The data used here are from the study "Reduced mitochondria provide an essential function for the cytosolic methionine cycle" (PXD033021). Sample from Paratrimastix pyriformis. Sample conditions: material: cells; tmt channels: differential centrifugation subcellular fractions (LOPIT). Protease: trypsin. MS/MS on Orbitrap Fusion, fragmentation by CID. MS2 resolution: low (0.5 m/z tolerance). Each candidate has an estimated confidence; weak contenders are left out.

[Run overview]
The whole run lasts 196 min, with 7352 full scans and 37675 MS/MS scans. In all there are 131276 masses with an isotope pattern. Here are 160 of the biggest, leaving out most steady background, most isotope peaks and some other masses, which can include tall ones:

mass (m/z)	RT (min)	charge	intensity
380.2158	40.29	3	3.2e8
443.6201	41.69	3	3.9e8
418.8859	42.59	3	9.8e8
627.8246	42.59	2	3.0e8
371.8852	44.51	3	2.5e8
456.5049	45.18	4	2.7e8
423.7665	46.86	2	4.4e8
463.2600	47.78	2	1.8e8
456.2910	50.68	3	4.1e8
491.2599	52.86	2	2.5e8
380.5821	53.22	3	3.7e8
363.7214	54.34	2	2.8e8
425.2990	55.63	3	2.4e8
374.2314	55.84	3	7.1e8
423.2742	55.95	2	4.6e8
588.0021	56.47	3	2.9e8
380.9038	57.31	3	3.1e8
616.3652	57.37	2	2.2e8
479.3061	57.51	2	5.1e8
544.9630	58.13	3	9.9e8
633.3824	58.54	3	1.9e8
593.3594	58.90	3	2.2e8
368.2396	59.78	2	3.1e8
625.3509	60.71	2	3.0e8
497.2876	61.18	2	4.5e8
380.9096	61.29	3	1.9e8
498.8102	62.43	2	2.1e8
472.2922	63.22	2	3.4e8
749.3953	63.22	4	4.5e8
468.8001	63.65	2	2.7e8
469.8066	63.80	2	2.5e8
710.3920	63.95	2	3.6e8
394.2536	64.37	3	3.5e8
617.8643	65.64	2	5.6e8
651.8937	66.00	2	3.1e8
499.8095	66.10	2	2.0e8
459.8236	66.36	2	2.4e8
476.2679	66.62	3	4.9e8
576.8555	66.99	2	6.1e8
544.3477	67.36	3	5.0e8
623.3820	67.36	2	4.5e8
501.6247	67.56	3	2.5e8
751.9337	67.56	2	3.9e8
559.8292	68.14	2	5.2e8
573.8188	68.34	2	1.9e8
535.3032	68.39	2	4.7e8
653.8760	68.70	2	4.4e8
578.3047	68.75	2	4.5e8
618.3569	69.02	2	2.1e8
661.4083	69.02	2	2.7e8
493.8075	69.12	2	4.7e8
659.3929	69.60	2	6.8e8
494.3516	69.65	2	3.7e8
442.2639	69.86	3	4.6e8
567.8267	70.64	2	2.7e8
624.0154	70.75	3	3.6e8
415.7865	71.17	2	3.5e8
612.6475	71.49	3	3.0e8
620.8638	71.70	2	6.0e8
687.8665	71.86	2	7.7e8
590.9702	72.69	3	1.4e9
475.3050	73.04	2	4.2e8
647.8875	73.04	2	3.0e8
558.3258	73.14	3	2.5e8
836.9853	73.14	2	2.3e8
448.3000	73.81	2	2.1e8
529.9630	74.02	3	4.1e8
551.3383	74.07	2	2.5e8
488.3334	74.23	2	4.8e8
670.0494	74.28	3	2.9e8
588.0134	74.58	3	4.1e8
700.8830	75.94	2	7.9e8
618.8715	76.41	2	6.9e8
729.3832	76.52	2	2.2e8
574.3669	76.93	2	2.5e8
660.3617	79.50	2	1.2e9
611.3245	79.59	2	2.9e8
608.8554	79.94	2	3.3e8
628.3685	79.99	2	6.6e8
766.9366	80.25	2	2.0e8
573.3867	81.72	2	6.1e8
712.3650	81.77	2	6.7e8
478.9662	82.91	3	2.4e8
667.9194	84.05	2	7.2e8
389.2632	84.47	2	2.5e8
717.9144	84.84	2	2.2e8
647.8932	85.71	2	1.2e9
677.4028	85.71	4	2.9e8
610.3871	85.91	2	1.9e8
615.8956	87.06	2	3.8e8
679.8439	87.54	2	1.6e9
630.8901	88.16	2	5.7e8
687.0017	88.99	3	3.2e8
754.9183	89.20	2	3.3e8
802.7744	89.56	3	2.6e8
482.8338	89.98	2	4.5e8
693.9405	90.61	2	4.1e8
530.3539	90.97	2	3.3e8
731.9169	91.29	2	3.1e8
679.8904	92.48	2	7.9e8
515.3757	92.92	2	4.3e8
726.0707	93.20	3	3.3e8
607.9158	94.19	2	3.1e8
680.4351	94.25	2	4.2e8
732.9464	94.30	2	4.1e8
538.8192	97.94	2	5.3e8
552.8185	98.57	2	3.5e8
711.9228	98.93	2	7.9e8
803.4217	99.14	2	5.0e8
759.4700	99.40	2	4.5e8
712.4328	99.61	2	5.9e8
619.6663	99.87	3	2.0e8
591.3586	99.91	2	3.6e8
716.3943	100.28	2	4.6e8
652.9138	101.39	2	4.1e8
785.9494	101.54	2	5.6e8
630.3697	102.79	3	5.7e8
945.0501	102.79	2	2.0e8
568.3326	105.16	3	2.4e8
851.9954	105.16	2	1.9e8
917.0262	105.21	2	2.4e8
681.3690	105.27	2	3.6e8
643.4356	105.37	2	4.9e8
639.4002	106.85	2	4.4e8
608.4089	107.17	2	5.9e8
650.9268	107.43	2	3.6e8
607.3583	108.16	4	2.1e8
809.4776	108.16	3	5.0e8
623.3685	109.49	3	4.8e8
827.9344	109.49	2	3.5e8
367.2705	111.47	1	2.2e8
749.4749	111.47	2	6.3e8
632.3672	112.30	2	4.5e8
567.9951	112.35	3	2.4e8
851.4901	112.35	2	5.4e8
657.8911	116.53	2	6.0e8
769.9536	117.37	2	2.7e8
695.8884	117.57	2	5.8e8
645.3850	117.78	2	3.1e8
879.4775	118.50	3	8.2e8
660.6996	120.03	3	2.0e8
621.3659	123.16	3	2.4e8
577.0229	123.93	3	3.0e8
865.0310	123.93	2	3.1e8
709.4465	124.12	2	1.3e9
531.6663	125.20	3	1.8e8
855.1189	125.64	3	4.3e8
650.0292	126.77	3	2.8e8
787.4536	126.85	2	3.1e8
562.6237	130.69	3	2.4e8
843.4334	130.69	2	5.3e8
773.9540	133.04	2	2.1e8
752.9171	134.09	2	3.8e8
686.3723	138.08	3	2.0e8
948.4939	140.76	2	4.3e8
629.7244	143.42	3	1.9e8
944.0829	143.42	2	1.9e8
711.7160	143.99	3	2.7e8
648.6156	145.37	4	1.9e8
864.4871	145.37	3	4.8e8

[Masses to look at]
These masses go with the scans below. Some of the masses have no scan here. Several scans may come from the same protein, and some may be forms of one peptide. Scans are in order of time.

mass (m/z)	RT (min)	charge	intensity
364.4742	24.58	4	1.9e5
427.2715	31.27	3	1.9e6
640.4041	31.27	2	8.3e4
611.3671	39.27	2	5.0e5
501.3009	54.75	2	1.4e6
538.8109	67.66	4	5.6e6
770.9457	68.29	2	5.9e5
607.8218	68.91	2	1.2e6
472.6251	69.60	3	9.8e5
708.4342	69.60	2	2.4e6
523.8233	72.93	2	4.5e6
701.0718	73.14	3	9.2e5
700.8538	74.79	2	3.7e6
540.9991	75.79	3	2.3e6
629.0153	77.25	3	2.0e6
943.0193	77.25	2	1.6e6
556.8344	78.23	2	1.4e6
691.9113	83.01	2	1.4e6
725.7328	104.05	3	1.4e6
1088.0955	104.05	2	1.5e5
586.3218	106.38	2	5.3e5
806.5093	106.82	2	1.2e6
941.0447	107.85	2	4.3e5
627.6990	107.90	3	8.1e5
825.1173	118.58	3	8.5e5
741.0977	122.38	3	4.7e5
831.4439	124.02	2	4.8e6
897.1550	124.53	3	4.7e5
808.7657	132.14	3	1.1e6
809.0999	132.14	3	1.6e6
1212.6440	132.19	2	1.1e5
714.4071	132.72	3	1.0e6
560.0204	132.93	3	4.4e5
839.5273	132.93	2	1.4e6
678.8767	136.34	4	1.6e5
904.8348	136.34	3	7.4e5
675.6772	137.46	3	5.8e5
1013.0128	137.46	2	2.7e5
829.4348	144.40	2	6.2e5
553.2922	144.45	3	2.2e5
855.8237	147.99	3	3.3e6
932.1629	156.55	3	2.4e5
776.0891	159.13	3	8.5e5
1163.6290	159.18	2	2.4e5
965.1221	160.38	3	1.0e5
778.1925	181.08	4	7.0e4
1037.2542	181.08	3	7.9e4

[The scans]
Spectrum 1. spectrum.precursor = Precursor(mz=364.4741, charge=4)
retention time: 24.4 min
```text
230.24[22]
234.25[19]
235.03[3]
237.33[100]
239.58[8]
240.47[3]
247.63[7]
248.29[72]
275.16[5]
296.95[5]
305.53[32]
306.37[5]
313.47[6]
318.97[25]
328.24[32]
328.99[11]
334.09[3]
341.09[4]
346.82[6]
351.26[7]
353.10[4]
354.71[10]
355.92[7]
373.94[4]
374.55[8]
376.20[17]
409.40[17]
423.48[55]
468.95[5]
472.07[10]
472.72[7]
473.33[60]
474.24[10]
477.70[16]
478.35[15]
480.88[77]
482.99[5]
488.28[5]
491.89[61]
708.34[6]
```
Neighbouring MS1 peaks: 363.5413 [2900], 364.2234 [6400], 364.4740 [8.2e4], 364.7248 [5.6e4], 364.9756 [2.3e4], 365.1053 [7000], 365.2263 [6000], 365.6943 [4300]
Putative peptide: K[TMT6plex]HNVHHPK[TMT6plex] 50%; [TMT6plex]-KHNVHHPK[TMT6plex] 30%
Same sequence; the site is what is uncertain.
Fragment ions (top candidate): 248.29 b2^2, 305.53 b3^2 or y3^2, 328.24 b6^3, 354.71 b4^2, 374.55 y4^2, 376.20 y1, 423.48 b5^2, 473.33 y2, 474.24 y2 iso1, 478.35 b2-NH3, 480.88 y6^2, 491.89 b6^2, 708.34 b4

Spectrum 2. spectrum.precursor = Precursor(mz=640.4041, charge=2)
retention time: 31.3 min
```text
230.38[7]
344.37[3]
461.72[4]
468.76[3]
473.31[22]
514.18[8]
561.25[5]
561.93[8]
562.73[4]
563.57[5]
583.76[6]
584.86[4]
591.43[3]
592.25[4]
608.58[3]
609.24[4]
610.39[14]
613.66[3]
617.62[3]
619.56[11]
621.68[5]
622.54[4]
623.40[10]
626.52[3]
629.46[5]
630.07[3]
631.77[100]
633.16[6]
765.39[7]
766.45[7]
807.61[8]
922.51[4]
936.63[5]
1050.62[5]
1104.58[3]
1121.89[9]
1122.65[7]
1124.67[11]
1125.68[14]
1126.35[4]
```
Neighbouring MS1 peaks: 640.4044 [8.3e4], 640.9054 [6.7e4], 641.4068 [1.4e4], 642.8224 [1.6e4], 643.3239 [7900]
Putative peptide: [TMT6plex]-NGIHRPK[TMT6plex] 95%
Fragment ions: 344.37 b1, 468.76 y6^2, 473.31 y2, 514.18 b3, 623.40 a4, 629.46 y3, 631.77 precursor-H2O^2, 766.45 y4, 807.61 b5, 936.63 y6

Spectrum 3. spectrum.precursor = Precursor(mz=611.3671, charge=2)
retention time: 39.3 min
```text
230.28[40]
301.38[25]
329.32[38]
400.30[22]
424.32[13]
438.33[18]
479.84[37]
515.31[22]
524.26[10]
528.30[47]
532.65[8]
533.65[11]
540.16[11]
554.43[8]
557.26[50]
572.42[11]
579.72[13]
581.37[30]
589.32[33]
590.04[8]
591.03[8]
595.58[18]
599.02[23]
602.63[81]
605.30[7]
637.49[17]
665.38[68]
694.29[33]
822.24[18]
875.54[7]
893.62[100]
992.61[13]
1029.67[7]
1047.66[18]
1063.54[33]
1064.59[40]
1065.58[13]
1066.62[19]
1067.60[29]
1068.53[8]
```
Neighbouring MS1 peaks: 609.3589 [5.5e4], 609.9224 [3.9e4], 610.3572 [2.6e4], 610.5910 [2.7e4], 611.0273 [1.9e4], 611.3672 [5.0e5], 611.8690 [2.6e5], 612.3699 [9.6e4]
Putative peptide: [TMT6plex]-VAQHPLTAR 99%
Fragment ions: 301.38 a1, 329.32 b1, 400.30 b2, 438.33 b6^2 or y8-H2O^2, 524.26 b8^2, 528.30 b3, 557.26 y5, 602.63 precursor-H2O^2, 665.38 b4, 694.29 y6, 822.24 y7, 893.62 y8, 1029.67 b8-H2O, 1047.66 b8

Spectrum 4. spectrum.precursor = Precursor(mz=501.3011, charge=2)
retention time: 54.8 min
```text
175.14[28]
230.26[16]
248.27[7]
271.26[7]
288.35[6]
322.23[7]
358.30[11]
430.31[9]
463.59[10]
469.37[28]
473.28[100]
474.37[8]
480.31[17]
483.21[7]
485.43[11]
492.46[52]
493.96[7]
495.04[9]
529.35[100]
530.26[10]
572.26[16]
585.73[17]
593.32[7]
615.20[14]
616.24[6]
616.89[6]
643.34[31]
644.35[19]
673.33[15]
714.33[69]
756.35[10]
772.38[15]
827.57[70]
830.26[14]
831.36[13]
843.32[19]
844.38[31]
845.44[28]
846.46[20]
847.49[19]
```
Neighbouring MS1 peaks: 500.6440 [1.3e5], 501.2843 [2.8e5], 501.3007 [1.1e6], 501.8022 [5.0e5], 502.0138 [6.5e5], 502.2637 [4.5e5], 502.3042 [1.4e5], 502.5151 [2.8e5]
Putative peptide: [TMT6plex]-QDVAALR 80%
Fragment ions: 175.14 y1, 271.26 y2-NH3, 288.35 y2, 358.30 b1, 430.31 y4, 473.28 b2, 474.37 b2 iso1, 492.46 precursor-H2O^2, 529.35 y5, 530.26 y5 iso1, 572.26 b3, 643.34 b4, 644.35 y6, 714.33 b5, 827.57 b6

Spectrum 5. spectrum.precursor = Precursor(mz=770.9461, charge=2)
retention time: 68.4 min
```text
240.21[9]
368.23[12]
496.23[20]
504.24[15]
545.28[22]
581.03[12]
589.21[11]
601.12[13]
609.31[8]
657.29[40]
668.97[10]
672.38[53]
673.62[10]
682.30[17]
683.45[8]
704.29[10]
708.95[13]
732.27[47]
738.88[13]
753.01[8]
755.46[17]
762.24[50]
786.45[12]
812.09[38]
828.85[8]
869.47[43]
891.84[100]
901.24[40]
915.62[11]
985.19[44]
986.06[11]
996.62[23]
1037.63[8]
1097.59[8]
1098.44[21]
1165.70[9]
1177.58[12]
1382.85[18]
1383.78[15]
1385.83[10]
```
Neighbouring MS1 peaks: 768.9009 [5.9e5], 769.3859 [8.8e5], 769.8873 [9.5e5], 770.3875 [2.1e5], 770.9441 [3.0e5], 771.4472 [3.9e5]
Putative peptide: [TMT6plex]-SNNPLNPAGAK[TMT6plex] 99%
Fragment ions: 504.24 y3, 545.28 b3, 672.38 y5, 755.46 b5, 762.24 precursor-H2O^2, 786.45 y6, 869.47 b6, 996.62 y8, 1037.63 b8, 1165.70 b10

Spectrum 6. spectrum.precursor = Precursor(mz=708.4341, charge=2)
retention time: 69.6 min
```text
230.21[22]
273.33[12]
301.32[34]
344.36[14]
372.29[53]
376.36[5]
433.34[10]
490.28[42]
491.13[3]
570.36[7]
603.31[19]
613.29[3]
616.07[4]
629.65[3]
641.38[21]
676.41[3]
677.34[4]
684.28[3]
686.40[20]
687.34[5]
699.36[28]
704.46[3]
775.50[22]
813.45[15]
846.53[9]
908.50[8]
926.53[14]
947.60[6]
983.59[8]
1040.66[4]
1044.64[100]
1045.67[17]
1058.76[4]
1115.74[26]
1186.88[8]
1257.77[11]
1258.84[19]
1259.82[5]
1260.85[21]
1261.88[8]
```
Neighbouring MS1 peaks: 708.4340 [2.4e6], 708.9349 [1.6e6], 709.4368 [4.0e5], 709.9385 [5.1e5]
Putative peptide: [TMT6plex]-AAPTAATIGGK[TMT6plex] 99%
Fragment ions: 273.33 a1, 301.32 b1, 372.29 b2, 376.36 y1, 433.34 y2, 490.28 y3, 491.13 y3 iso1, 570.36 b4, 603.31 y4, 641.38 b5, 686.40 y5-H2O, 699.36 precursor-H2O^2, 704.46 y5, 775.50 y6, 813.45 b7, 846.53 y7, 908.50 b8-H2O, 926.53 b8, 947.60 y8, 983.59 b9, 1040.66 b10, 1044.64 y9, 1045.67 y9 iso1, 1115.74 y10

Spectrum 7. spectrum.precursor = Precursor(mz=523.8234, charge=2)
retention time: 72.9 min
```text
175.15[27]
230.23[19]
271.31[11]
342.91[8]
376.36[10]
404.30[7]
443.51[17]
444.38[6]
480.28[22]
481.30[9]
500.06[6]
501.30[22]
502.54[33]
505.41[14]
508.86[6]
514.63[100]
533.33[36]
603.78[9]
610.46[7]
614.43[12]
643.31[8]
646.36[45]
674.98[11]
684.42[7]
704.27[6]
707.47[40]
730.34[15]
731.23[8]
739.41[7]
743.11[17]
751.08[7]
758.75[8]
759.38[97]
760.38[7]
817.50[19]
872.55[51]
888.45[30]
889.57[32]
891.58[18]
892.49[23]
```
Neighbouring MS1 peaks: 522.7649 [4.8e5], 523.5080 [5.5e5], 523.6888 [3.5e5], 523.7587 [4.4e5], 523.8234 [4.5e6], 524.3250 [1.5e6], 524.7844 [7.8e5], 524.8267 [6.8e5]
Putative peptide: [TMT6plex]-SSELLIR 99%
Fragment ions: 175.15 y1, 376.36 a2, 404.30 b2, 505.41 a3, 514.63 precursor-H2O^2, 533.33 b3, 643.31 y5, 646.36 b4, 730.34 y6, 731.23 y6 iso1, 759.38 b5, 760.38 b5 iso1, 872.55 b6

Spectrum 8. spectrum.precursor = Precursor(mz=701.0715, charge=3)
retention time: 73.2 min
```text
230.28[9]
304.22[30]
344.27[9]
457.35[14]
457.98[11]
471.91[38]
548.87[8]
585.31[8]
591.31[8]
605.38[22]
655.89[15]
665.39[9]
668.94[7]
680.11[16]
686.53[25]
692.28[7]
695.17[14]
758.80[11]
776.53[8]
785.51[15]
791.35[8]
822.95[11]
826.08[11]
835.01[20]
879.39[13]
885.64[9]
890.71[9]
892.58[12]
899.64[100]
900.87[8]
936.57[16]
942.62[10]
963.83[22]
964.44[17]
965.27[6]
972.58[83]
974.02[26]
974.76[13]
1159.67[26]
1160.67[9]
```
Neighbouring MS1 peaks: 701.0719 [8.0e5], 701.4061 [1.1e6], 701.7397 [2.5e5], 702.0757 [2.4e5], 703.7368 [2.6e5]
Putative peptide: [TMT6plex]-NIQK[TMT6plex]PGLTTGTVEER 99%
Fragment ions: 304.22 y2, 344.27 b1, 457.35 b2, 471.91 b4^2, 548.87 b6^2, 585.31 b3, 605.38 b7^2, 655.89 b8^2, 695.17 precursor-H2O^3, 758.80 y12^2, 776.53 b11-H2O^2, 785.51 b11^2, 791.35 y7, 822.95 y13^2, 826.08 b12-H2O^2, 835.01 b12^2, 879.39 y14^2, 890.71 b13-H2O^2, 892.58 y8, 899.64 b13^2, 942.62 b4, 964.44 b14^2, 1159.67 y11, 1160.67 y11 iso1

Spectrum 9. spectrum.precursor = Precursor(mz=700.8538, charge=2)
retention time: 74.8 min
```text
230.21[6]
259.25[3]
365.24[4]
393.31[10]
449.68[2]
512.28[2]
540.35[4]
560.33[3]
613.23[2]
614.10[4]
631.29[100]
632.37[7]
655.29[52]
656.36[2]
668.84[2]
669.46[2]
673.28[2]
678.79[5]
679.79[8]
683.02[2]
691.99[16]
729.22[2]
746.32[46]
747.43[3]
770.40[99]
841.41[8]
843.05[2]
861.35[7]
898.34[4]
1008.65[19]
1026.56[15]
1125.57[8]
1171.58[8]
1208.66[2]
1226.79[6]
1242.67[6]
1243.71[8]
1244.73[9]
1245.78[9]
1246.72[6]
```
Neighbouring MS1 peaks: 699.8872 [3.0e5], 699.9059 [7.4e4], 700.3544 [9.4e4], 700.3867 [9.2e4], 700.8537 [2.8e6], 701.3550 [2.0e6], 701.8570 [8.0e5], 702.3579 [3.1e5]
Putative peptide: [TMT6plex]-YFDDAGQVTR 99%
Fragment ions: 259.25 y2-NH3, 365.24 a1, 393.31 b1, 512.28 a2, 540.35 b2, 560.33 y5, 631.29 y6, 632.37 y6 iso1, 655.29 b3, 656.36 b3 iso1, 691.99 precursor-H2O^2, 746.32 y7, 747.43 y7 iso1, 770.40 b4, 841.41 b5, 861.35 y8, 898.34 b6, 1008.65 y9, 1026.56 b7, 1125.57 b8, 1208.66 b9-H2O, 1226.79 b9

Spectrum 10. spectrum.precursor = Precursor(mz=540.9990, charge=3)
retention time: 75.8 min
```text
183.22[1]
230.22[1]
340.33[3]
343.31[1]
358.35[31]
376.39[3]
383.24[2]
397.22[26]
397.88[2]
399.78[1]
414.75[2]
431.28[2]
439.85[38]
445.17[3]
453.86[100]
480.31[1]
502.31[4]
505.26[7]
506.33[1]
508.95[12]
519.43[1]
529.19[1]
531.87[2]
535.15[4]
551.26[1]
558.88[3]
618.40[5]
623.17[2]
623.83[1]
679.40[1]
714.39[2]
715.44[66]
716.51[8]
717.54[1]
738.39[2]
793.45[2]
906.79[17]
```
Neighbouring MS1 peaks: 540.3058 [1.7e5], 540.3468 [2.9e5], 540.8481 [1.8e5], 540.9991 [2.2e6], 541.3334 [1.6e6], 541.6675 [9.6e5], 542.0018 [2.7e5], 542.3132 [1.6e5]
Putative peptide: [TMT6plex]-LHAQNIPLEK[TMT6plex] 99%
Fragment ions: 340.33 b4^2, 358.35 y4^2 or y1-H2O, 376.39 y1, 397.22 b5^2, 453.86 b6^2, 502.31 b7^2, 505.26 y2, 506.33 y2 iso1, 535.15 precursor-H2O^3, 558.88 b8^2, 618.40 y3, 715.44 y4, 716.51 y4 iso1, 793.45 b5

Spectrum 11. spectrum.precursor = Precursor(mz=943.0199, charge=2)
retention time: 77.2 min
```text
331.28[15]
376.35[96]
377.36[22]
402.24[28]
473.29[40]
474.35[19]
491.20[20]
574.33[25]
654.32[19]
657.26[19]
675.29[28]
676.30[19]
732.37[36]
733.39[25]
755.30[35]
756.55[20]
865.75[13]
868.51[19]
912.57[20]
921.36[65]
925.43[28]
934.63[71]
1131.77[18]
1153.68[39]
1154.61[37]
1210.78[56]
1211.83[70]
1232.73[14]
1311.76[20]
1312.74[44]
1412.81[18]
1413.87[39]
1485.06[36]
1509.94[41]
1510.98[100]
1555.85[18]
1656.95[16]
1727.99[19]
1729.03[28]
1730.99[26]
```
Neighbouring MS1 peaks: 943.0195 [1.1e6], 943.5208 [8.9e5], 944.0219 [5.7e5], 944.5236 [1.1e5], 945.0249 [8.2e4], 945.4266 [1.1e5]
Putative peptide: [TMT6plex]-TAATTGPSTITYDK[TMT6plex] 99%
Fragment ions: 331.28 b1, 376.35 y1, 377.36 y1 iso1, 402.24 b2, 473.29 b3, 491.20 y2, 574.33 b4, 654.32 y3, 657.26 b5-H2O, 675.29 b5, 732.37 b6, 755.30 y4, 868.51 y5, 1153.68 y8, 1210.78 y9, 1311.76 y10, 1412.81 y11, 1509.94 b13

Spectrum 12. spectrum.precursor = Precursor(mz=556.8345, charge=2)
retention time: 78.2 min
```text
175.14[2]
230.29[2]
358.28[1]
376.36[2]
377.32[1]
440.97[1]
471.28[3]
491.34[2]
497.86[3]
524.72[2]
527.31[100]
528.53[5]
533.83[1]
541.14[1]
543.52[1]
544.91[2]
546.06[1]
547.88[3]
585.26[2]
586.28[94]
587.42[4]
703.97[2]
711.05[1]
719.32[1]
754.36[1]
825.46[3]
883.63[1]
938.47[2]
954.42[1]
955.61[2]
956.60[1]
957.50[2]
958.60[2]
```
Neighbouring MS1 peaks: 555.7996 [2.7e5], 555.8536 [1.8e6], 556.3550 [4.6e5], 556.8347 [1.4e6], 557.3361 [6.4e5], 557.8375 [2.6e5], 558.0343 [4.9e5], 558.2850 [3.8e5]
Putative peptide: [TMT6plex]-GALDPAALR 90%
Fragment ions: 175.14 y1, 471.28 b3, 527.31 y5, 547.88 precursor-H2O^2, 586.28 b4, 587.42 b4 iso1, 825.46 b7, 938.47 b8

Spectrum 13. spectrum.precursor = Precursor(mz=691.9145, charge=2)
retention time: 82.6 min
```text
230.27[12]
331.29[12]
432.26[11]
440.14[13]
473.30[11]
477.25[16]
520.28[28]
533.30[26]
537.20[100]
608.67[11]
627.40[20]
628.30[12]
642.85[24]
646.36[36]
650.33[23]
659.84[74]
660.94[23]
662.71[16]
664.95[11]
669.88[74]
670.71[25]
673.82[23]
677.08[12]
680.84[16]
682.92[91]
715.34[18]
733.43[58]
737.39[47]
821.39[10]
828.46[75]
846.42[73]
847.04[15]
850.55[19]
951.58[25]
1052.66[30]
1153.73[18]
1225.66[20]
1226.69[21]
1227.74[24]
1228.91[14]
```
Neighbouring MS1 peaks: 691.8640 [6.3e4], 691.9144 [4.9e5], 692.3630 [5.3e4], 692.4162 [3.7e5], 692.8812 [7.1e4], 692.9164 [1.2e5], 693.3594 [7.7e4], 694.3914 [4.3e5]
Putative peptide: [TMT6plex]-TTTISLPPPAR 99%
Fragment ions: 331.29 b1, 432.26 b2, 440.14 y4, 520.28 y5-NH3, 533.30 b3, 537.20 y5, 646.36 b4, 650.33 y6, 682.92 precursor-H2O^2, 715.34 b5-H2O, 733.43 b5, 737.39 y7, 828.46 b6-H2O, 846.42 b6, 850.55 y8, 951.58 y9, 1052.66 y10

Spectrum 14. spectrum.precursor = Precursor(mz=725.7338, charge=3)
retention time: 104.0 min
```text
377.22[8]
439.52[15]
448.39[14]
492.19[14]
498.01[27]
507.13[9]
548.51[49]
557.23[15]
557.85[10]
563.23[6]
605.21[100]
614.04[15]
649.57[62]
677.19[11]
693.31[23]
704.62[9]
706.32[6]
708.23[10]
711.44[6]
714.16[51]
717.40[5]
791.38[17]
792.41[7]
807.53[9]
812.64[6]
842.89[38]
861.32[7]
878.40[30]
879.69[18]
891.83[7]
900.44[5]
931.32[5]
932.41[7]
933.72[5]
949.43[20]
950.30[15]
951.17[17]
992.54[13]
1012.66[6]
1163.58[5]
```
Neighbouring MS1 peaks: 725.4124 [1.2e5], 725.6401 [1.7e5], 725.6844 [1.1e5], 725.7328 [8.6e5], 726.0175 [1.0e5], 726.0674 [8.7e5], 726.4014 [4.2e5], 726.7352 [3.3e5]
Putative peptide: [TMT6plex]-VAPTLTTVTLASNNADTTR 99%
Fragment ions: 377.22 y3, 492.19 y4, 548.51 b9-H2O^2, 557.23 b9^2, 563.23 y5, 605.21 b10-H2O^2, 614.04 b10^2, 649.57 b11^2, 677.19 y6, 693.31 b12^2 or b5-H2O, 711.44 b5, 791.38 y7, 792.41 y7 iso1, 812.64 b6, 842.89 b15^2, 861.32 y8-NH3, 878.40 y8, 879.69 y17-H2O^2, 931.32 y9-H2O, 932.41 y9-NH3, 949.43 y9, 950.30 y9 iso1, 1012.66 b8, 1163.58 y11

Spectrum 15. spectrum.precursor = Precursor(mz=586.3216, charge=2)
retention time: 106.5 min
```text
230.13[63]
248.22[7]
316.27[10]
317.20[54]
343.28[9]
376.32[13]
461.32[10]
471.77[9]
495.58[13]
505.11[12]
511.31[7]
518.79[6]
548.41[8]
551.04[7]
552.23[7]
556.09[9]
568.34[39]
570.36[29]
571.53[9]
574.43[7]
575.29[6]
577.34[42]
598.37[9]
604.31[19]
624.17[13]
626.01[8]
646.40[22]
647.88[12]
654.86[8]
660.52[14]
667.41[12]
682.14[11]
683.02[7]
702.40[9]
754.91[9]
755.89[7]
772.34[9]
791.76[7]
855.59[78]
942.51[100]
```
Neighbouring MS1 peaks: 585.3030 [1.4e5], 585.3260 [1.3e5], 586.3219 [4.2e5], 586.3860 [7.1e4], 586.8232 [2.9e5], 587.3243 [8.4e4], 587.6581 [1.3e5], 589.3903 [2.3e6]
Putative peptide: [TMT6plex]-LPQVGMSPN 95%
Fragment ions: 230.13 y2, 317.20 y3, 343.28 b1, 505.11 y5, 568.34 b3, 577.34 precursor-H2O^2, 604.31 y6, 667.41 b4, 855.59 b6, 942.51 b7

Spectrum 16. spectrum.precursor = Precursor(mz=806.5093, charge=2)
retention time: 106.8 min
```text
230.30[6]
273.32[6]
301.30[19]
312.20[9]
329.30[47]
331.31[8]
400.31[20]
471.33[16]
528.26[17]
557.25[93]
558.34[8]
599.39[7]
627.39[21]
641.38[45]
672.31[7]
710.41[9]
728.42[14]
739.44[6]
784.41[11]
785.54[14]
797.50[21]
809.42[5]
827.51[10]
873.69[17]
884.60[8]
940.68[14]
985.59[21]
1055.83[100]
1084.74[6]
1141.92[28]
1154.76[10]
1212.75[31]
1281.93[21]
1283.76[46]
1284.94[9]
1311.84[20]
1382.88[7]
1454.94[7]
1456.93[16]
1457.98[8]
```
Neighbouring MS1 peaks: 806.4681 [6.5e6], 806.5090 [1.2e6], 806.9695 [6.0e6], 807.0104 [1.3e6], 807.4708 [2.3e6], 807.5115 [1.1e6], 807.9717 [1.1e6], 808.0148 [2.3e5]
Putative peptide: [TMT6plex]-TPPTLPSVTIK[TMT6plex] 60%
Fragment ions: 331.31 b1, 400.31 a2, 471.33 y2-H2O, 641.38 y10^2, 672.31 y4-NH3, 739.44 b5, 797.50 precursor-H2O^2, 873.69 y6, 1281.93 y10

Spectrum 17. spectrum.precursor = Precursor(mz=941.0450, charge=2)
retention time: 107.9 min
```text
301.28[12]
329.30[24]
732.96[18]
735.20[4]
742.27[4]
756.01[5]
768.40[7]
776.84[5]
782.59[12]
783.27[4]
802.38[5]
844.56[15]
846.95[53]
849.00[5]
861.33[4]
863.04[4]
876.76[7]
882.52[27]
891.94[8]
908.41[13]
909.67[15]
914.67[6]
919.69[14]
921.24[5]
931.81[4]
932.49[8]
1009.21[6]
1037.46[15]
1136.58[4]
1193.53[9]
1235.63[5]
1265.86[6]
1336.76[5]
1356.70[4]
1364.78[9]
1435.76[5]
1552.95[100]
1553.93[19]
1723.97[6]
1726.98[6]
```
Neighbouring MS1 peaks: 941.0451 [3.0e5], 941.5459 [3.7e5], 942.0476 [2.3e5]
Putative peptide: [TMT6plex]-VPVYRPPQVAQVEAV 99%
Fragment ions: 301.28 a1, 329.30 b1, 732.96 b11^2, 776.84 y14^2, 782.59 b12^2, 844.56 b5, 846.95 b13^2, 882.52 b14^2, 1037.46 y10, 1193.53 y11, 1265.86 b9, 1336.76 b10, 1356.70 y12, 1552.95 y14, 1553.93 y14 iso1

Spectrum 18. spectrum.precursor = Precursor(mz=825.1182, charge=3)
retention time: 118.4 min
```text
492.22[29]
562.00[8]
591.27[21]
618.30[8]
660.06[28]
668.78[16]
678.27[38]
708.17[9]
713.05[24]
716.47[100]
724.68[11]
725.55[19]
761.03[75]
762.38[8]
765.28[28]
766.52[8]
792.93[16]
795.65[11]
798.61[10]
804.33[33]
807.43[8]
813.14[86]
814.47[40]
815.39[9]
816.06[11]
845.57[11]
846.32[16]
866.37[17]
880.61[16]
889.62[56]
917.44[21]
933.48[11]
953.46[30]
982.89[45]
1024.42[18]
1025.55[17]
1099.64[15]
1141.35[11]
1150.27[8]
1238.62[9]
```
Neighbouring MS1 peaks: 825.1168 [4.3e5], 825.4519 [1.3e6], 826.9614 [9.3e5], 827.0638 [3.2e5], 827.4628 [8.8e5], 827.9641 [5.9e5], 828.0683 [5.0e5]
Putative peptide: [TMT6plex]-TAPTLTPNPITLASTSSVDTTR 99%
Fragment ions: 492.22 y4, 591.27 y5, 618.30 b10^2, 660.06 b11-H2O^2, 668.78 b11^2, 678.27 y6, 725.55 b12^2, 761.03 b13^2, 765.28 y7, 795.65 b14-H2O^2, 804.33 b14^2, 814.47 b6, 815.39 b6 iso1, 866.37 y8, 889.62 b16-H2O^2, 953.46 y9, 1024.42 y10, 1099.64 b20^2, 1150.27 b21^2, 1238.62 y12

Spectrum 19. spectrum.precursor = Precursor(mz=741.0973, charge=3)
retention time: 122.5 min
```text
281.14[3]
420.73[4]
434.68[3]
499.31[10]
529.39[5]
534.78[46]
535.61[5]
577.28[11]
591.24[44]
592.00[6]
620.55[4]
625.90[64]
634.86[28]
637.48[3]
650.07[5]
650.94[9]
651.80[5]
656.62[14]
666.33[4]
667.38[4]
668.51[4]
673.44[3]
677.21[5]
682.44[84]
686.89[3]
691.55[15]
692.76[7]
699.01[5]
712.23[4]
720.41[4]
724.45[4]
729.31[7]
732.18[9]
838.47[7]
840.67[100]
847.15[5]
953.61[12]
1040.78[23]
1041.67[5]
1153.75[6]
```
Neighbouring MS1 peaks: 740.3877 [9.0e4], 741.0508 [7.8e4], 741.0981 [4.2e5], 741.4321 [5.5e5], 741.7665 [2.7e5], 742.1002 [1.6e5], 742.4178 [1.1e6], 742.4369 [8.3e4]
Putative peptide: [TMT6plex]-VTVHSDEAISIPTIIIAGR 99%
Fragment ions: 420.73 y8^2, 434.68 b6^2, 499.31 b7^2, 534.78 b8^2, 577.28 y11^2, 591.24 b9^2, 625.90 b10-H2O^2 or y18-H2O^3, 634.86 b10^2, 666.33 b4, 668.51 y13-H2O^2, 682.44 b11-H2O^2, 691.55 b11^2, 840.67 y8, 953.61 y9, 1040.78 y10, 1041.67 y10 iso1, 1153.75 y11

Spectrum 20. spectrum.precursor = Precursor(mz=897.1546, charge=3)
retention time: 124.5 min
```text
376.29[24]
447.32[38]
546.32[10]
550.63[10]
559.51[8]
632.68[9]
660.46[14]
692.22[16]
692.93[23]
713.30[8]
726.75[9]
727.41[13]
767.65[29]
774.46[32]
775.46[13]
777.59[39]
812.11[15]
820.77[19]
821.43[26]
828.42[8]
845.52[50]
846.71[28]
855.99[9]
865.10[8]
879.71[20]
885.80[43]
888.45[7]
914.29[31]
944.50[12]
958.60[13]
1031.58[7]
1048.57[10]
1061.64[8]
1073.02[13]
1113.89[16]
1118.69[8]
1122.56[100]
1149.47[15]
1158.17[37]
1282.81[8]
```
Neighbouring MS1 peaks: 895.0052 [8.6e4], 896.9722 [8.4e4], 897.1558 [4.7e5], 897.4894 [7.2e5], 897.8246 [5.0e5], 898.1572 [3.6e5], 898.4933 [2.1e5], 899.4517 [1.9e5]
Putative peptide: [TMT6plex]-TAPTLSFTSFTSTSSVANNVAK[TMT6plex] 99%
Fragment ions: 376.29 y1, 447.32 y2, 546.32 y3, 660.46 y4, 692.22 b11^2, 713.30 b5, 774.46 y5, 775.46 y5 iso1, 777.59 b13-H2O^2 or y13^2, 828.42 y6-NH3, 845.52 y6, 846.71 y6 iso1, 914.29 b16-H2O^2, 944.50 y7, 958.60 b17^2, 1031.58 y8, 1048.57 b8, 1073.02 b19^2, 1118.69 y9, 1122.56 b20^2, 1282.81 b10

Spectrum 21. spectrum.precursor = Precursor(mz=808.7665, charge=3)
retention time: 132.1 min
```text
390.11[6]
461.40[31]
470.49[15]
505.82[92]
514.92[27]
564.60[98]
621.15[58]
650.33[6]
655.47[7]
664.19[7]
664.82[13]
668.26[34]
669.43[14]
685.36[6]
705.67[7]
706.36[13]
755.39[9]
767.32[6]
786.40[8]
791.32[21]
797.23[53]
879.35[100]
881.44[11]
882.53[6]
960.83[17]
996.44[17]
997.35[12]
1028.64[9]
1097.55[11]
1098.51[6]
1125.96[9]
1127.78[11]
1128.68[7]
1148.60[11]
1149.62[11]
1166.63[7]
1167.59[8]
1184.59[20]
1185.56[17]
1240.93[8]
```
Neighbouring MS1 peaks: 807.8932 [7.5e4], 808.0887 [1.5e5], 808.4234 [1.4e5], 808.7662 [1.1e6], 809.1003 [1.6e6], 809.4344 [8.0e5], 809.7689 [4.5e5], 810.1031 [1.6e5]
Putative peptide: [TMT6plex]-TLPTITTAVLSTDNVYDNTR 99%
Fragment ions: 390.11 y3, 514.92 b8^2, 564.60 b9^2, 621.15 b10^2, 650.33 y5-H2O, 655.47 b11-H2O^2, 664.82 b11^2, 668.26 y5, 669.43 y5 iso1, 755.39 b5, 767.32 y6, 879.35 b15^2, 881.44 y7, 882.53 y7 iso1, 960.83 b16^2, 996.44 y8, 997.35 y8 iso1, 1028.64 b8, 1097.55 y9, 1098.51 y9 iso1, 1125.96 b19^2, 1127.78 b9, 1128.68 b9 iso1, 1166.63 y10-H2O, 1167.59 y10-NH3, 1184.59 y10, 1185.56 y10 iso1, 1240.93 b10

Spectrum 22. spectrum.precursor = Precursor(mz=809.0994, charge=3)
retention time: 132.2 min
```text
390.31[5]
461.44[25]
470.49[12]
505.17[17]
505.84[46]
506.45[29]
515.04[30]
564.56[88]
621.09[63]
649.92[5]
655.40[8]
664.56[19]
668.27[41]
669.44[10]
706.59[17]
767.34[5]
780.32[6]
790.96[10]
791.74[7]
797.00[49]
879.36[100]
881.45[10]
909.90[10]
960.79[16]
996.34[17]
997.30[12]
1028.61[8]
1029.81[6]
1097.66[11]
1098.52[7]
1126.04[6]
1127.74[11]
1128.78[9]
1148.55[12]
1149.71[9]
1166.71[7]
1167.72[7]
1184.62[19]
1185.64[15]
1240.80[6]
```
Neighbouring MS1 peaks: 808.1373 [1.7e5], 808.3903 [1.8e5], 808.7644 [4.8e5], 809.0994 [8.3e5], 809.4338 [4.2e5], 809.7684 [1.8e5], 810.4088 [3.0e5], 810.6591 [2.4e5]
Putative peptide: [TMT6plex]-TLPTITTAVLSTDNVYDNTR with an M+1 precursor 99%
Fragment ions: 390.31 y3, 505.17 y4, 515.04 b8^2, 564.56 b9^2, 621.09 b10^2, 655.40 b11-H2O^2, 664.56 b11^2, 668.27 y5, 669.44 y5 iso1, 767.34 y6, 879.36 b15^2, 881.45 y7, 960.79 b16^2, 996.34 y8, 997.30 y8 iso1, 1028.61 b8, 1097.66 y9, 1098.52 y9 iso1, 1127.74 b9, 1128.78 b9 iso1, 1184.62 y10, 1185.64 y10 iso1, 1240.80 b10

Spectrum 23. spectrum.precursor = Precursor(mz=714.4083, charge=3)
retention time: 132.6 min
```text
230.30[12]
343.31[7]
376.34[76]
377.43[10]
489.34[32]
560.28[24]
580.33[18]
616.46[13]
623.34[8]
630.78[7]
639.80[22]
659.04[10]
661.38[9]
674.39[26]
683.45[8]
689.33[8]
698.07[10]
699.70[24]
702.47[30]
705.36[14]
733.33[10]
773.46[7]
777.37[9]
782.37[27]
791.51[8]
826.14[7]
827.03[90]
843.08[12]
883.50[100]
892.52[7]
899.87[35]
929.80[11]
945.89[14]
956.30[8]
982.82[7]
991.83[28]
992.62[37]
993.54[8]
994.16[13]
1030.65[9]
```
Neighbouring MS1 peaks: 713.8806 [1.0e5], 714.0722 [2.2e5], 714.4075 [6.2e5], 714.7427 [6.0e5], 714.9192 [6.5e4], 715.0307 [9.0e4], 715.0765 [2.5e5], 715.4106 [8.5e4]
Putative peptide: [TMT6plex]-LGDTVTLTFTSSEALK[TMT6plex] 99%
Fragment ions: 343.31 b1, 376.34 y1, 377.43 y1 iso1, 489.34 y2, 560.28 y3, 580.33 b9-H2O^2, 616.46 b4, 630.78 b10-H2O^2, 639.80 b10^2, 674.39 b11-H2O^2, 683.45 b11^2, 689.33 y4, 782.37 b13-H2O^2, 791.51 b13^2, 827.03 b14^2, 883.50 b15^2, 899.87 y15^2, 929.80 b7, 1030.65 b8

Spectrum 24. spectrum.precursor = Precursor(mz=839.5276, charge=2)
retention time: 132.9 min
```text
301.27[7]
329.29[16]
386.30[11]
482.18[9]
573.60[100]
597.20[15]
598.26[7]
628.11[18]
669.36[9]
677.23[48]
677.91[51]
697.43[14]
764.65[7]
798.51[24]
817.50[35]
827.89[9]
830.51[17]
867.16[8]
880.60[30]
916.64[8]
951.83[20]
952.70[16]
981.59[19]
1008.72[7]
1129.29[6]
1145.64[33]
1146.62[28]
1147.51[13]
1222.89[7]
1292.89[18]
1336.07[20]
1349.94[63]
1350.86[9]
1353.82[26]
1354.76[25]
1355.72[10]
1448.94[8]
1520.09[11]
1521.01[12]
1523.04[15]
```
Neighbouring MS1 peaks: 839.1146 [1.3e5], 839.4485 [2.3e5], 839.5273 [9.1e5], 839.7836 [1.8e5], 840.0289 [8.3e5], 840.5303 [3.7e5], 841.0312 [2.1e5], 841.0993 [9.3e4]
Putative peptide: [TMT6plex]-VGPTLTPITLLPAR 99%
Fragment ions: 301.27 a1, 329.29 b1, 386.30 b2, 669.36 a5, 697.43 b5, 798.51 b6, 830.51 precursor-H2O^2, 880.60 y8, 981.59 y9, 1008.72 b8, 1222.89 b10, 1292.89 y12, 1336.07 b11, 1349.94 y13, 1350.86 y13 iso1

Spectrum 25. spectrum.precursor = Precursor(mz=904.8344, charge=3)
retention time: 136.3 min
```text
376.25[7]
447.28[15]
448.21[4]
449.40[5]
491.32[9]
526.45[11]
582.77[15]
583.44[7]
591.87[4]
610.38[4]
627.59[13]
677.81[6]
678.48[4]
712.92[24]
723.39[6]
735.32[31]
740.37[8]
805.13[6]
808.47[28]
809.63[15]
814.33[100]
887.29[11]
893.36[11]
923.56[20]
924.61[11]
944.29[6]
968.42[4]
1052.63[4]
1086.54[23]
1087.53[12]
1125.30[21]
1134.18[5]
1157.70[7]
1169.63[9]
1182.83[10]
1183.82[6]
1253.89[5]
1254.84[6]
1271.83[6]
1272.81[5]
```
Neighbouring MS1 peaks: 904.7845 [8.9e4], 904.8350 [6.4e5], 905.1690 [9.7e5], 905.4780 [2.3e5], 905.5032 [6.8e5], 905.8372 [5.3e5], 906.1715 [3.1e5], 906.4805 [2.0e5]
Putative peptide: [TMT6plex]-TAPTILAATIATSNAYDPTYAK[TMT6plex] 99%
Fragment ions: 376.25 y1, 447.28 y2, 448.21 y2 iso1, 591.87 b10^2, 610.38 y3, 627.59 b11^2, 677.81 b12^2, 805.13 b15-H2O^2, 808.47 y5, 809.63 y5 iso1, 814.33 b15^2, 923.56 y6, 924.61 y6 iso1, 1086.54 y7, 1087.53 y7 iso1, 1157.70 y8, 1182.83 b10 or y21-H2O^2, 1253.89 b11

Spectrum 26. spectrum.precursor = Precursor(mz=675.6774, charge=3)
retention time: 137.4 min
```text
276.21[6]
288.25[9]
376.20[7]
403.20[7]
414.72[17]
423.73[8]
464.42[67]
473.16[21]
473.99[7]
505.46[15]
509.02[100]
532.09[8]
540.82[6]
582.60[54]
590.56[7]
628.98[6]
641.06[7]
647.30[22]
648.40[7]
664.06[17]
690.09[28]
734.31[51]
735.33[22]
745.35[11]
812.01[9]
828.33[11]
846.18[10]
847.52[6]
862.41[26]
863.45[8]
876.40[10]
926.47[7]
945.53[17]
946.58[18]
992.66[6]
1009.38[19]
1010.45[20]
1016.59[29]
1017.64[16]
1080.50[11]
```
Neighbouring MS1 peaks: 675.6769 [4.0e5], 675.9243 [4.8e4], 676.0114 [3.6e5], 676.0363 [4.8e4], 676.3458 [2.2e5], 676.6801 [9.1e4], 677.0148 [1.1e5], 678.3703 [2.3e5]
Putative peptide: [TMT6plex]-VGDMITVAFQSDEDLR 99%
Fragment ions: 288.25 y2, 403.20 y3, 423.73 b6^2, 505.46 y8^2, 509.02 b8^2, 540.82 y9^2, 582.60 b9^2, 590.56 y10^2, 641.06 y11^2, 647.30 y5, 648.40 y5 iso1, 690.09 b11^2, 734.31 y6, 735.33 y6 iso1, 745.35 b5, 812.01 b13^2, 862.41 y7, 863.45 y7 iso1, 945.53 b7, 1009.38 y8, 1016.59 b8, 1017.64 b8 iso1, 1080.50 y9

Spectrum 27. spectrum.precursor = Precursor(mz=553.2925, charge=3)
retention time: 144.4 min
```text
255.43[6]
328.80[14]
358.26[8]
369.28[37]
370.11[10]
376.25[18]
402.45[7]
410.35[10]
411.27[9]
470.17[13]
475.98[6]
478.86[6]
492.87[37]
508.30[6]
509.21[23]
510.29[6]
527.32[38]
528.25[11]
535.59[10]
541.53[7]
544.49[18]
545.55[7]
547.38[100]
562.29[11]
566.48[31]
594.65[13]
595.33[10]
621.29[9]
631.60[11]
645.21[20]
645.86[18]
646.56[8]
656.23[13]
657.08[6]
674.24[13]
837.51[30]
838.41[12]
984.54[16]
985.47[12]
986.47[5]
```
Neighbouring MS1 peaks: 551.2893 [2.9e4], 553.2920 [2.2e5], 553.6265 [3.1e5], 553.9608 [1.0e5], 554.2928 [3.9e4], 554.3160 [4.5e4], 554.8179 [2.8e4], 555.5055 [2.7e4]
Putative peptide: [TMT6plex]-MFISEFFGTPPR 99%
Fragment ions: 328.80 y6-H2O^2, 369.28 y3, 370.11 y3 iso1, 402.45 y7-H2O^2, 470.17 y4, 475.98 y8^2, 492.87 b6^2, 508.30 b2, 509.21 y5-H2O, 527.32 y5, 528.25 y5 iso1, 547.38 precursor-H2O^3, 566.48 b7^2, 594.65 b8^2, 621.29 b3, 645.21 b9^2, 674.24 y6, 837.51 b5, 838.41 b5 iso1, 984.54 b6, 985.47 b6 iso1

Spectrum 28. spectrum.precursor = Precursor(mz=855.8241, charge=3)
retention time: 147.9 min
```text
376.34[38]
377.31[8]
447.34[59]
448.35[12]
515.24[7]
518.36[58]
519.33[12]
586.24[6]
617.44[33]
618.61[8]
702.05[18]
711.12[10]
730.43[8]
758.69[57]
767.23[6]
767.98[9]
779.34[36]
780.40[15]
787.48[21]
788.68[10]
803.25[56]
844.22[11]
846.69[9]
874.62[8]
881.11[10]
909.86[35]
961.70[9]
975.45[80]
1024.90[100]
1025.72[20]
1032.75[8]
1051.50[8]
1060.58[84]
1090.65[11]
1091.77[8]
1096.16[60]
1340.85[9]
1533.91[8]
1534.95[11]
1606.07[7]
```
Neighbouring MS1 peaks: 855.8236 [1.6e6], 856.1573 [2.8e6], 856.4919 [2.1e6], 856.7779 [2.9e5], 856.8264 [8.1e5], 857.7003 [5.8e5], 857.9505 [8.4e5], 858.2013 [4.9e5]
Putative peptide: [TMT6plex]-FDSTVPTISAATLASSGLVAAK[TMT6plex] 99%
Fragment ions: 376.34 y1, 377.31 b1, 447.34 y2, 448.35 y2 iso1, 518.36 y3, 519.33 y3 iso1, 617.44 y4, 618.61 y4 iso1, 702.05 b12-H2O^2, 711.12 b12^2, 730.43 y5, 758.69 b13-H2O^2, 767.23 b13^2, 779.34 b5, 780.40 b5 iso1, 787.48 y6, 803.25 b14^2, 846.69 b15^2, 874.62 y7, 881.11 b16-H2O^2, 961.70 y8, 975.45 b18^2, 1024.90 b19^2, 1032.75 y9, 1090.65 b8, 1091.77 b8 iso1, 1533.91 b13

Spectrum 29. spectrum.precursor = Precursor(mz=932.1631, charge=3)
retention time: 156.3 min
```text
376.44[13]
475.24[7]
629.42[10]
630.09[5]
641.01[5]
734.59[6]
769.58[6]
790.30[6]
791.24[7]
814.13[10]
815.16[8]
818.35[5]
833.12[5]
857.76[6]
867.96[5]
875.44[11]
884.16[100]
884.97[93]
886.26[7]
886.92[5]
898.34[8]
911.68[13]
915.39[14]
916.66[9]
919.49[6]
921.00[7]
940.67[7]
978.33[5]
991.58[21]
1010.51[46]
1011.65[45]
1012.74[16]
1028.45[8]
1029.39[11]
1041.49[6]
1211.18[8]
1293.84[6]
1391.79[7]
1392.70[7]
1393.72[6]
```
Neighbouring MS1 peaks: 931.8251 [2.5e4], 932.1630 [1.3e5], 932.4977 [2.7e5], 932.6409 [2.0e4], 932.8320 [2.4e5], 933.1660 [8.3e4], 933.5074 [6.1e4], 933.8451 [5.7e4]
Putative peptide: [Acetyl]-SEAATAAAVTIPPPAFPLQEGEEVK[TMT6plex] 90%
Fragment ions: 475.24 y2, 629.42 y9^2, 769.58 b16^2, 790.30 y5, 875.44 y14-NH3^2 or y14-H2O^2, 884.16 y14^2, 915.39 b10, 919.49 y6, 940.67 y15^2, 1010.51 b11-H2O, 1028.45 b11, 1029.39 y7-H2O

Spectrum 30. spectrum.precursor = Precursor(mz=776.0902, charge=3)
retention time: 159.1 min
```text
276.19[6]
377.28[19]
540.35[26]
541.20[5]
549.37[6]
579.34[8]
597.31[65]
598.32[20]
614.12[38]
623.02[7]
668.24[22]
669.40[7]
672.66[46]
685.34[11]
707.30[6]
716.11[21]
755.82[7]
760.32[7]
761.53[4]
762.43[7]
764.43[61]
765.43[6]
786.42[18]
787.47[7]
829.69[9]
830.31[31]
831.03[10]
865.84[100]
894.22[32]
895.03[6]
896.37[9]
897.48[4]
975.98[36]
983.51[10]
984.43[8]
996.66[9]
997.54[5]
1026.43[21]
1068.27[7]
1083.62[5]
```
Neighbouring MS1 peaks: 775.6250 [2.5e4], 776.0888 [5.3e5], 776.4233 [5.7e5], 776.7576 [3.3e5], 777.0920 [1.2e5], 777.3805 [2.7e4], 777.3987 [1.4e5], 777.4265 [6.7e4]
Putative peptide: [TMT6plex]-TGPSITPITFVSDLAGYTTR 99%
Fragment ions: 276.19 y2, 377.28 y3, 540.35 y4, 541.20 y4 iso1, 579.34 y5-H2O, 597.31 y5, 598.32 y5 iso1, 614.12 b10-H2O^2, 623.02 b10^2, 668.24 y6, 669.40 y6 iso1, 672.66 b11^2, 685.34 b5, 716.11 b12^2, 764.43 b13-H2O^2 or y7-NH3, 786.42 b6, 787.47 b6 iso1, 830.31 b14^2, 865.84 b15^2, 894.22 b16^2, 896.37 y8, 897.48 y8 iso1, 975.98 b17^2, 983.51 y9, 996.66 b8, 997.54 b8 iso1, 1026.43 b18^2

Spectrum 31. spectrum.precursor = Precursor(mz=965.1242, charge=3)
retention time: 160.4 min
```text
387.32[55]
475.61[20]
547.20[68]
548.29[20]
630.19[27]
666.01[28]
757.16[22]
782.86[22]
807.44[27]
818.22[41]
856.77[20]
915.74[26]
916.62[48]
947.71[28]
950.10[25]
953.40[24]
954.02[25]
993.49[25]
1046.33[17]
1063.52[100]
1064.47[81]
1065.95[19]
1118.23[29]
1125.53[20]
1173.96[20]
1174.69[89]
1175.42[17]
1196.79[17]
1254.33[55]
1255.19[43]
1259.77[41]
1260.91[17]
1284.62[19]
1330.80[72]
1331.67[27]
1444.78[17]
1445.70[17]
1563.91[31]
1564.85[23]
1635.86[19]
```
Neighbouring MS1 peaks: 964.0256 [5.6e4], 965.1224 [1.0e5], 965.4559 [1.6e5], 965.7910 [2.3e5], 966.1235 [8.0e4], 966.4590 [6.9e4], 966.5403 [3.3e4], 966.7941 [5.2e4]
Putative peptide: [TMT6plex]-ASSWEC[Carbamidomethyl]LPVAPLC[Carbamidomethyl]EAGEFLC[Carbamidomethyl]PDR 90%
Fragment ions: 387.32 y3, 547.20 y4, 548.29 y4 iso1, 666.01 b10^2, 807.44 y6, 818.22 y14^2, 915.74 b14^2, 993.49 y8, 1063.52 b7, 1173.96 b19^2, 1175.42 y10-H2O, 1254.33 b20^2, 1259.77 b9, 1260.91 b9 iso1, 1330.80 b10, 1331.67 b10 iso1, 1563.91 y13, 1564.85 y13 iso1

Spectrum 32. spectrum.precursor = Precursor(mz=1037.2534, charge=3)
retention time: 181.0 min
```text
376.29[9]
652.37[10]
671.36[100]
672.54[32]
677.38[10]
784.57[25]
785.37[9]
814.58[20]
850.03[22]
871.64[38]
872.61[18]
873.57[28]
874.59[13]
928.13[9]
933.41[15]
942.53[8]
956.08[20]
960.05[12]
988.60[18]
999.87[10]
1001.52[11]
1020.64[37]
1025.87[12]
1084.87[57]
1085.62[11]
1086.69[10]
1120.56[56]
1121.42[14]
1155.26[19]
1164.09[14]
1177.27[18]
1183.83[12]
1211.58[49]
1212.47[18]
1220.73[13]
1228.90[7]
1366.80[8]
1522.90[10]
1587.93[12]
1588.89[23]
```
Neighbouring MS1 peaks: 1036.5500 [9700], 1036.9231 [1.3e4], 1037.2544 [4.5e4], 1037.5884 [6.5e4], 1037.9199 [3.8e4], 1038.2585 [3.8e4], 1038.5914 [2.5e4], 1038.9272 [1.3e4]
Putative peptide: [TMT6plex]-AADSVTVYFTSSEPLLSAVASLPVVK[TMT6plex] 90%
Fragment ions: 376.29 y1, 671.36 y4, 672.54 y4 iso1, 784.57 y5, 785.37 y5 iso1, 871.64 y6, 872.61 y6 iso1, 873.57 b7, 874.59 b7 iso1, 942.53 y7, 956.08 b16^2, 999.87 b17^2, 1084.87 b19^2, 1120.56 b20^2, 1164.09 b21^2, 1211.58 b22-H2O^2, 1522.90 y13, 1587.93 b13

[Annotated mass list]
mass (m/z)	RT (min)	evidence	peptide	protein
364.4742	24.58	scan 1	K[TMT6plex]HNVHHPK[TMT6plex] (uncertain)	60S ribosomal protein L29 (A0ABQ8UAC0), if the peptide is right
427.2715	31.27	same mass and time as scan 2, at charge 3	[TMT6plex]-NGIHRPK[TMT6plex]	60S ribosomal protein L29 (A0ABQ8UAC0)
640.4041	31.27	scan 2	[TMT6plex]-NGIHRPK[TMT6plex]	60S ribosomal protein L29 (A0ABQ8UAC0)
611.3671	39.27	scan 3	[TMT6plex]-VAQHPLTAR	alpha-1,6-mannosyl-glycoprotein 6-beta-N-acetylglucosaminyltransferase (A0ABQ8UUD4)
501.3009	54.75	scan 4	[TMT6plex]-QDVAALR (uncertain)	Phosphatidylinositol glycan anchor biosynthesis class U protein (A0ABQ8UVR3), if the peptide is right
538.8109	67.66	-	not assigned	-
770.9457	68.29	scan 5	[TMT6plex]-SNNPLNPAGAK[TMT6plex]	Outer membrane protein (A0ABQ8UGU1)
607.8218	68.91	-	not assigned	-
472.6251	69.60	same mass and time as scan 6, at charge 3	[TMT6plex]-AAPTAATIGGK[TMT6plex]	Outer membrane protein (A0ABQ8UGU1)
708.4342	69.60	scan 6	[TMT6plex]-AAPTAATIGGK[TMT6plex]	Outer membrane protein (A0ABQ8UGU1)
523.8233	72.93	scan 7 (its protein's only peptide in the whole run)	[TMT6plex]-SSELLIR	Histone H3 variant (A0ABQ8UJ52) (rests on one peptide)
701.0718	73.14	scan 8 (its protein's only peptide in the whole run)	[TMT6plex]-NIQK[TMT6plex]PGLTTGTVEER	G-protein coupled receptors family 2 profile 2 domain-containing protein (A0ABQ8UNV7) (rests on one peptide)
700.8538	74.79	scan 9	[TMT6plex]-YFDDAGQVTR	Uncharacterized protein (A0ABQ8UR88)
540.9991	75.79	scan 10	[TMT6plex]-LHAQNIPLEK[TMT6plex]	Uncharacterized protein (A0ABQ8UR88)
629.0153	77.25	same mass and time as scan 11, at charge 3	[TMT6plex]-TAATTGPSTITYDK[TMT6plex]	Outer membrane protein (A0ABQ8UGU1)
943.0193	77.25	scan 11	[TMT6plex]-TAATTGPSTITYDK[TMT6plex]	Outer membrane protein (A0ABQ8UGU1)
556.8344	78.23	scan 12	[TMT6plex]-GALDPAALR	Phosphatidylinositol glycan anchor biosynthesis class U protein (A0ABQ8UVR3)
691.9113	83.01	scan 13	[TMT6plex]-TTTISLPPPAR	Uncharacterized protein (A0ABQ8UR88)
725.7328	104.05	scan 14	[TMT6plex]-VAPTLTTVTLASNNADTTR	Outer membrane protein (A0ABQ8UGU1)
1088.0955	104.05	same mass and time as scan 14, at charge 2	[TMT6plex]-VAPTLTTVTLASNNADTTR	Outer membrane protein (A0ABQ8UGU1)
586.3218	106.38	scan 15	[TMT6plex]-LPQVGMSPN	Phosphatidylinositol glycan anchor biosynthesis class U protein (A0ABQ8UVR3)
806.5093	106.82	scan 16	[TMT6plex]-TPPTLPSVTIK[TMT6plex] (uncertain)	Outer membrane protein (A0ABQ8UGU1), if the peptide is right
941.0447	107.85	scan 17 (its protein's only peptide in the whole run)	[TMT6plex]-VPVYRPPQVAQVEAV	Uncharacterized protein (A0ABQ8UGC8) (rests on one peptide)
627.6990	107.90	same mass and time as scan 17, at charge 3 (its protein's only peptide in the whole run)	[TMT6plex]-VPVYRPPQVAQVEAV	Uncharacterized protein (A0ABQ8UGC8) (rests on one peptide)
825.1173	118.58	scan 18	[TMT6plex]-TAPTLTPNPITLASTSSVDTTR	Outer membrane protein (A0ABQ8UGU1)
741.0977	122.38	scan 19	[TMT6plex]-VTVHSDEAISIPTIIIAGR	Outer membrane protein (A0ABQ8UGU1)
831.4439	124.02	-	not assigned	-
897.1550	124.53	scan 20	[TMT6plex]-TAPTLSFTSFTSTSSVANNVAK[TMT6plex]	Outer membrane protein (A0ABQ8UGU1)
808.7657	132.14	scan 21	[TMT6plex]-TLPTITTAVLSTDNVYDNTR	Outer membrane protein (A0ABQ8UGU1)
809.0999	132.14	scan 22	[TMT6plex]-TLPTITTAVLSTDNVYDNTR with an M+1 precursor	Outer membrane protein (A0ABQ8UGU1)
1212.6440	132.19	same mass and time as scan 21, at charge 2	[TMT6plex]-TLPTITTAVLSTDNVYDNTR	Outer membrane protein (A0ABQ8UGU1)
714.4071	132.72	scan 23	[TMT6plex]-LGDTVTLTFTSSEALK[TMT6plex]	Outer membrane protein (A0ABQ8UGU1)
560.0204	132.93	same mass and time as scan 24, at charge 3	[TMT6plex]-VGPTLTPITLLPAR	Outer membrane protein (A0ABQ8UGU1)
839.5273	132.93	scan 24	[TMT6plex]-VGPTLTPITLLPAR	Outer membrane protein (A0ABQ8UGU1)
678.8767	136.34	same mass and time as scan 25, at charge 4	[TMT6plex]-TAPTILAATIATSNAYDPTYAK[TMT6plex]	Outer membrane protein (A0ABQ8UGU1)
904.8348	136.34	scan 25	[TMT6plex]-TAPTILAATIATSNAYDPTYAK[TMT6plex]	Outer membrane protein (A0ABQ8UGU1)
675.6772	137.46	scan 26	[TMT6plex]-VGDMITVAFQSDEDLR	Outer membrane protein (A0ABQ8UGU1)
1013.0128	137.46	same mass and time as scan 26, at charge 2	[TMT6plex]-VGDMITVAFQSDEDLR	Outer membrane protein (A0ABQ8UGU1)
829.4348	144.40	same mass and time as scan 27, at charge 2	[TMT6plex]-MFISEFFGTPPR	alpha-1,6-mannosyl-glycoprotein 6-beta-N-acetylglucosaminyltransferase (A0ABQ8UUD4)
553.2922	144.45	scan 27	[TMT6plex]-MFISEFFGTPPR	alpha-1,6-mannosyl-glycoprotein 6-beta-N-acetylglucosaminyltransferase (A0ABQ8UUD4)
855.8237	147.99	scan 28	[TMT6plex]-FDSTVPTISAATLASSGLVAAK[TMT6plex]	Outer membrane protein (A0ABQ8UGU1)
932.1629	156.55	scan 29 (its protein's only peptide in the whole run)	[Acetyl]-SEAATAAAVTIPPPAFPLQEGEEVK[TMT6plex]	Uncharacterized protein (A0ABQ8UVM0) (rests on one peptide)
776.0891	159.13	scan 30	[TMT6plex]-TGPSITPITFVSDLAGYTTR	Outer membrane protein (A0ABQ8UGU1)
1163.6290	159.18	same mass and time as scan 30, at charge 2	[TMT6plex]-TGPSITPITFVSDLAGYTTR	Outer membrane protein (A0ABQ8UGU1)
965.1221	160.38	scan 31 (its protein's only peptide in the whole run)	[TMT6plex]-ASSWEC[Carbamidomethyl]LPVAPLC[Carbamidomethyl]EAGEFLC[Carbamidomethyl]PDR	Low-density lipoprotein receptor-related protein (A0ABQ8UCE5) (rests on one peptide)
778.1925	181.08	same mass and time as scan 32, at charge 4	[TMT6plex]-AADSVTVYFTSSEPLLSAVASLPVVK[TMT6plex]	Outer membrane protein (A0ABQ8UGU1)
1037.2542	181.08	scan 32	[TMT6plex]-AADSVTVYFTSSEPLLSAVASLPVVK[TMT6plex]	Outer membrane protein (A0ABQ8UGU1)

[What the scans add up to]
- Scans 3 and 27: 2 peptides of alpha-1,6-mannosyl-glycoprotein 6-beta-N-acetylglucosaminyltransferase (PAPYR_1100, A0ABQ8UUD4). These scans cover residues 140-160 of its 463 residues.
- Scans 5, 6, 11, 14, 18, 19, 20, 21, 22, 23, 24, 25, 26, 28, 30 and 32: 15 peptides of Outer membrane protein (PAPYR_5865, A0ABQ8UGU1). These scans cover residues 2236-2257, 2491-2512, 2820-2833, 3045-3071, 3689-3708, 5048-5066, 5664-5677, 6022-6041, 6488-6513, 8514-8535, 8661-8671, 9611-9626, 10619-10640 and 12043-12061 of its 14486 residues. Scan 16 may belong here too.
- Scans 9, 10 and 13: 3 peptides of Uncharacterized protein (PAPYR_1762, A0ABQ8UR88). These scans cover residues 25-34 and 207-227 of its 433 residues.
- Scans 12 and 15: 2 peptides of Phosphatidylinositol glycan anchor biosynthesis class U protein (PAPYR_446, A0ABQ8UVR3). These scans cover residues 1820-1828 and 2266-2274 of its 2279 residues. Scan 4 may belong here too.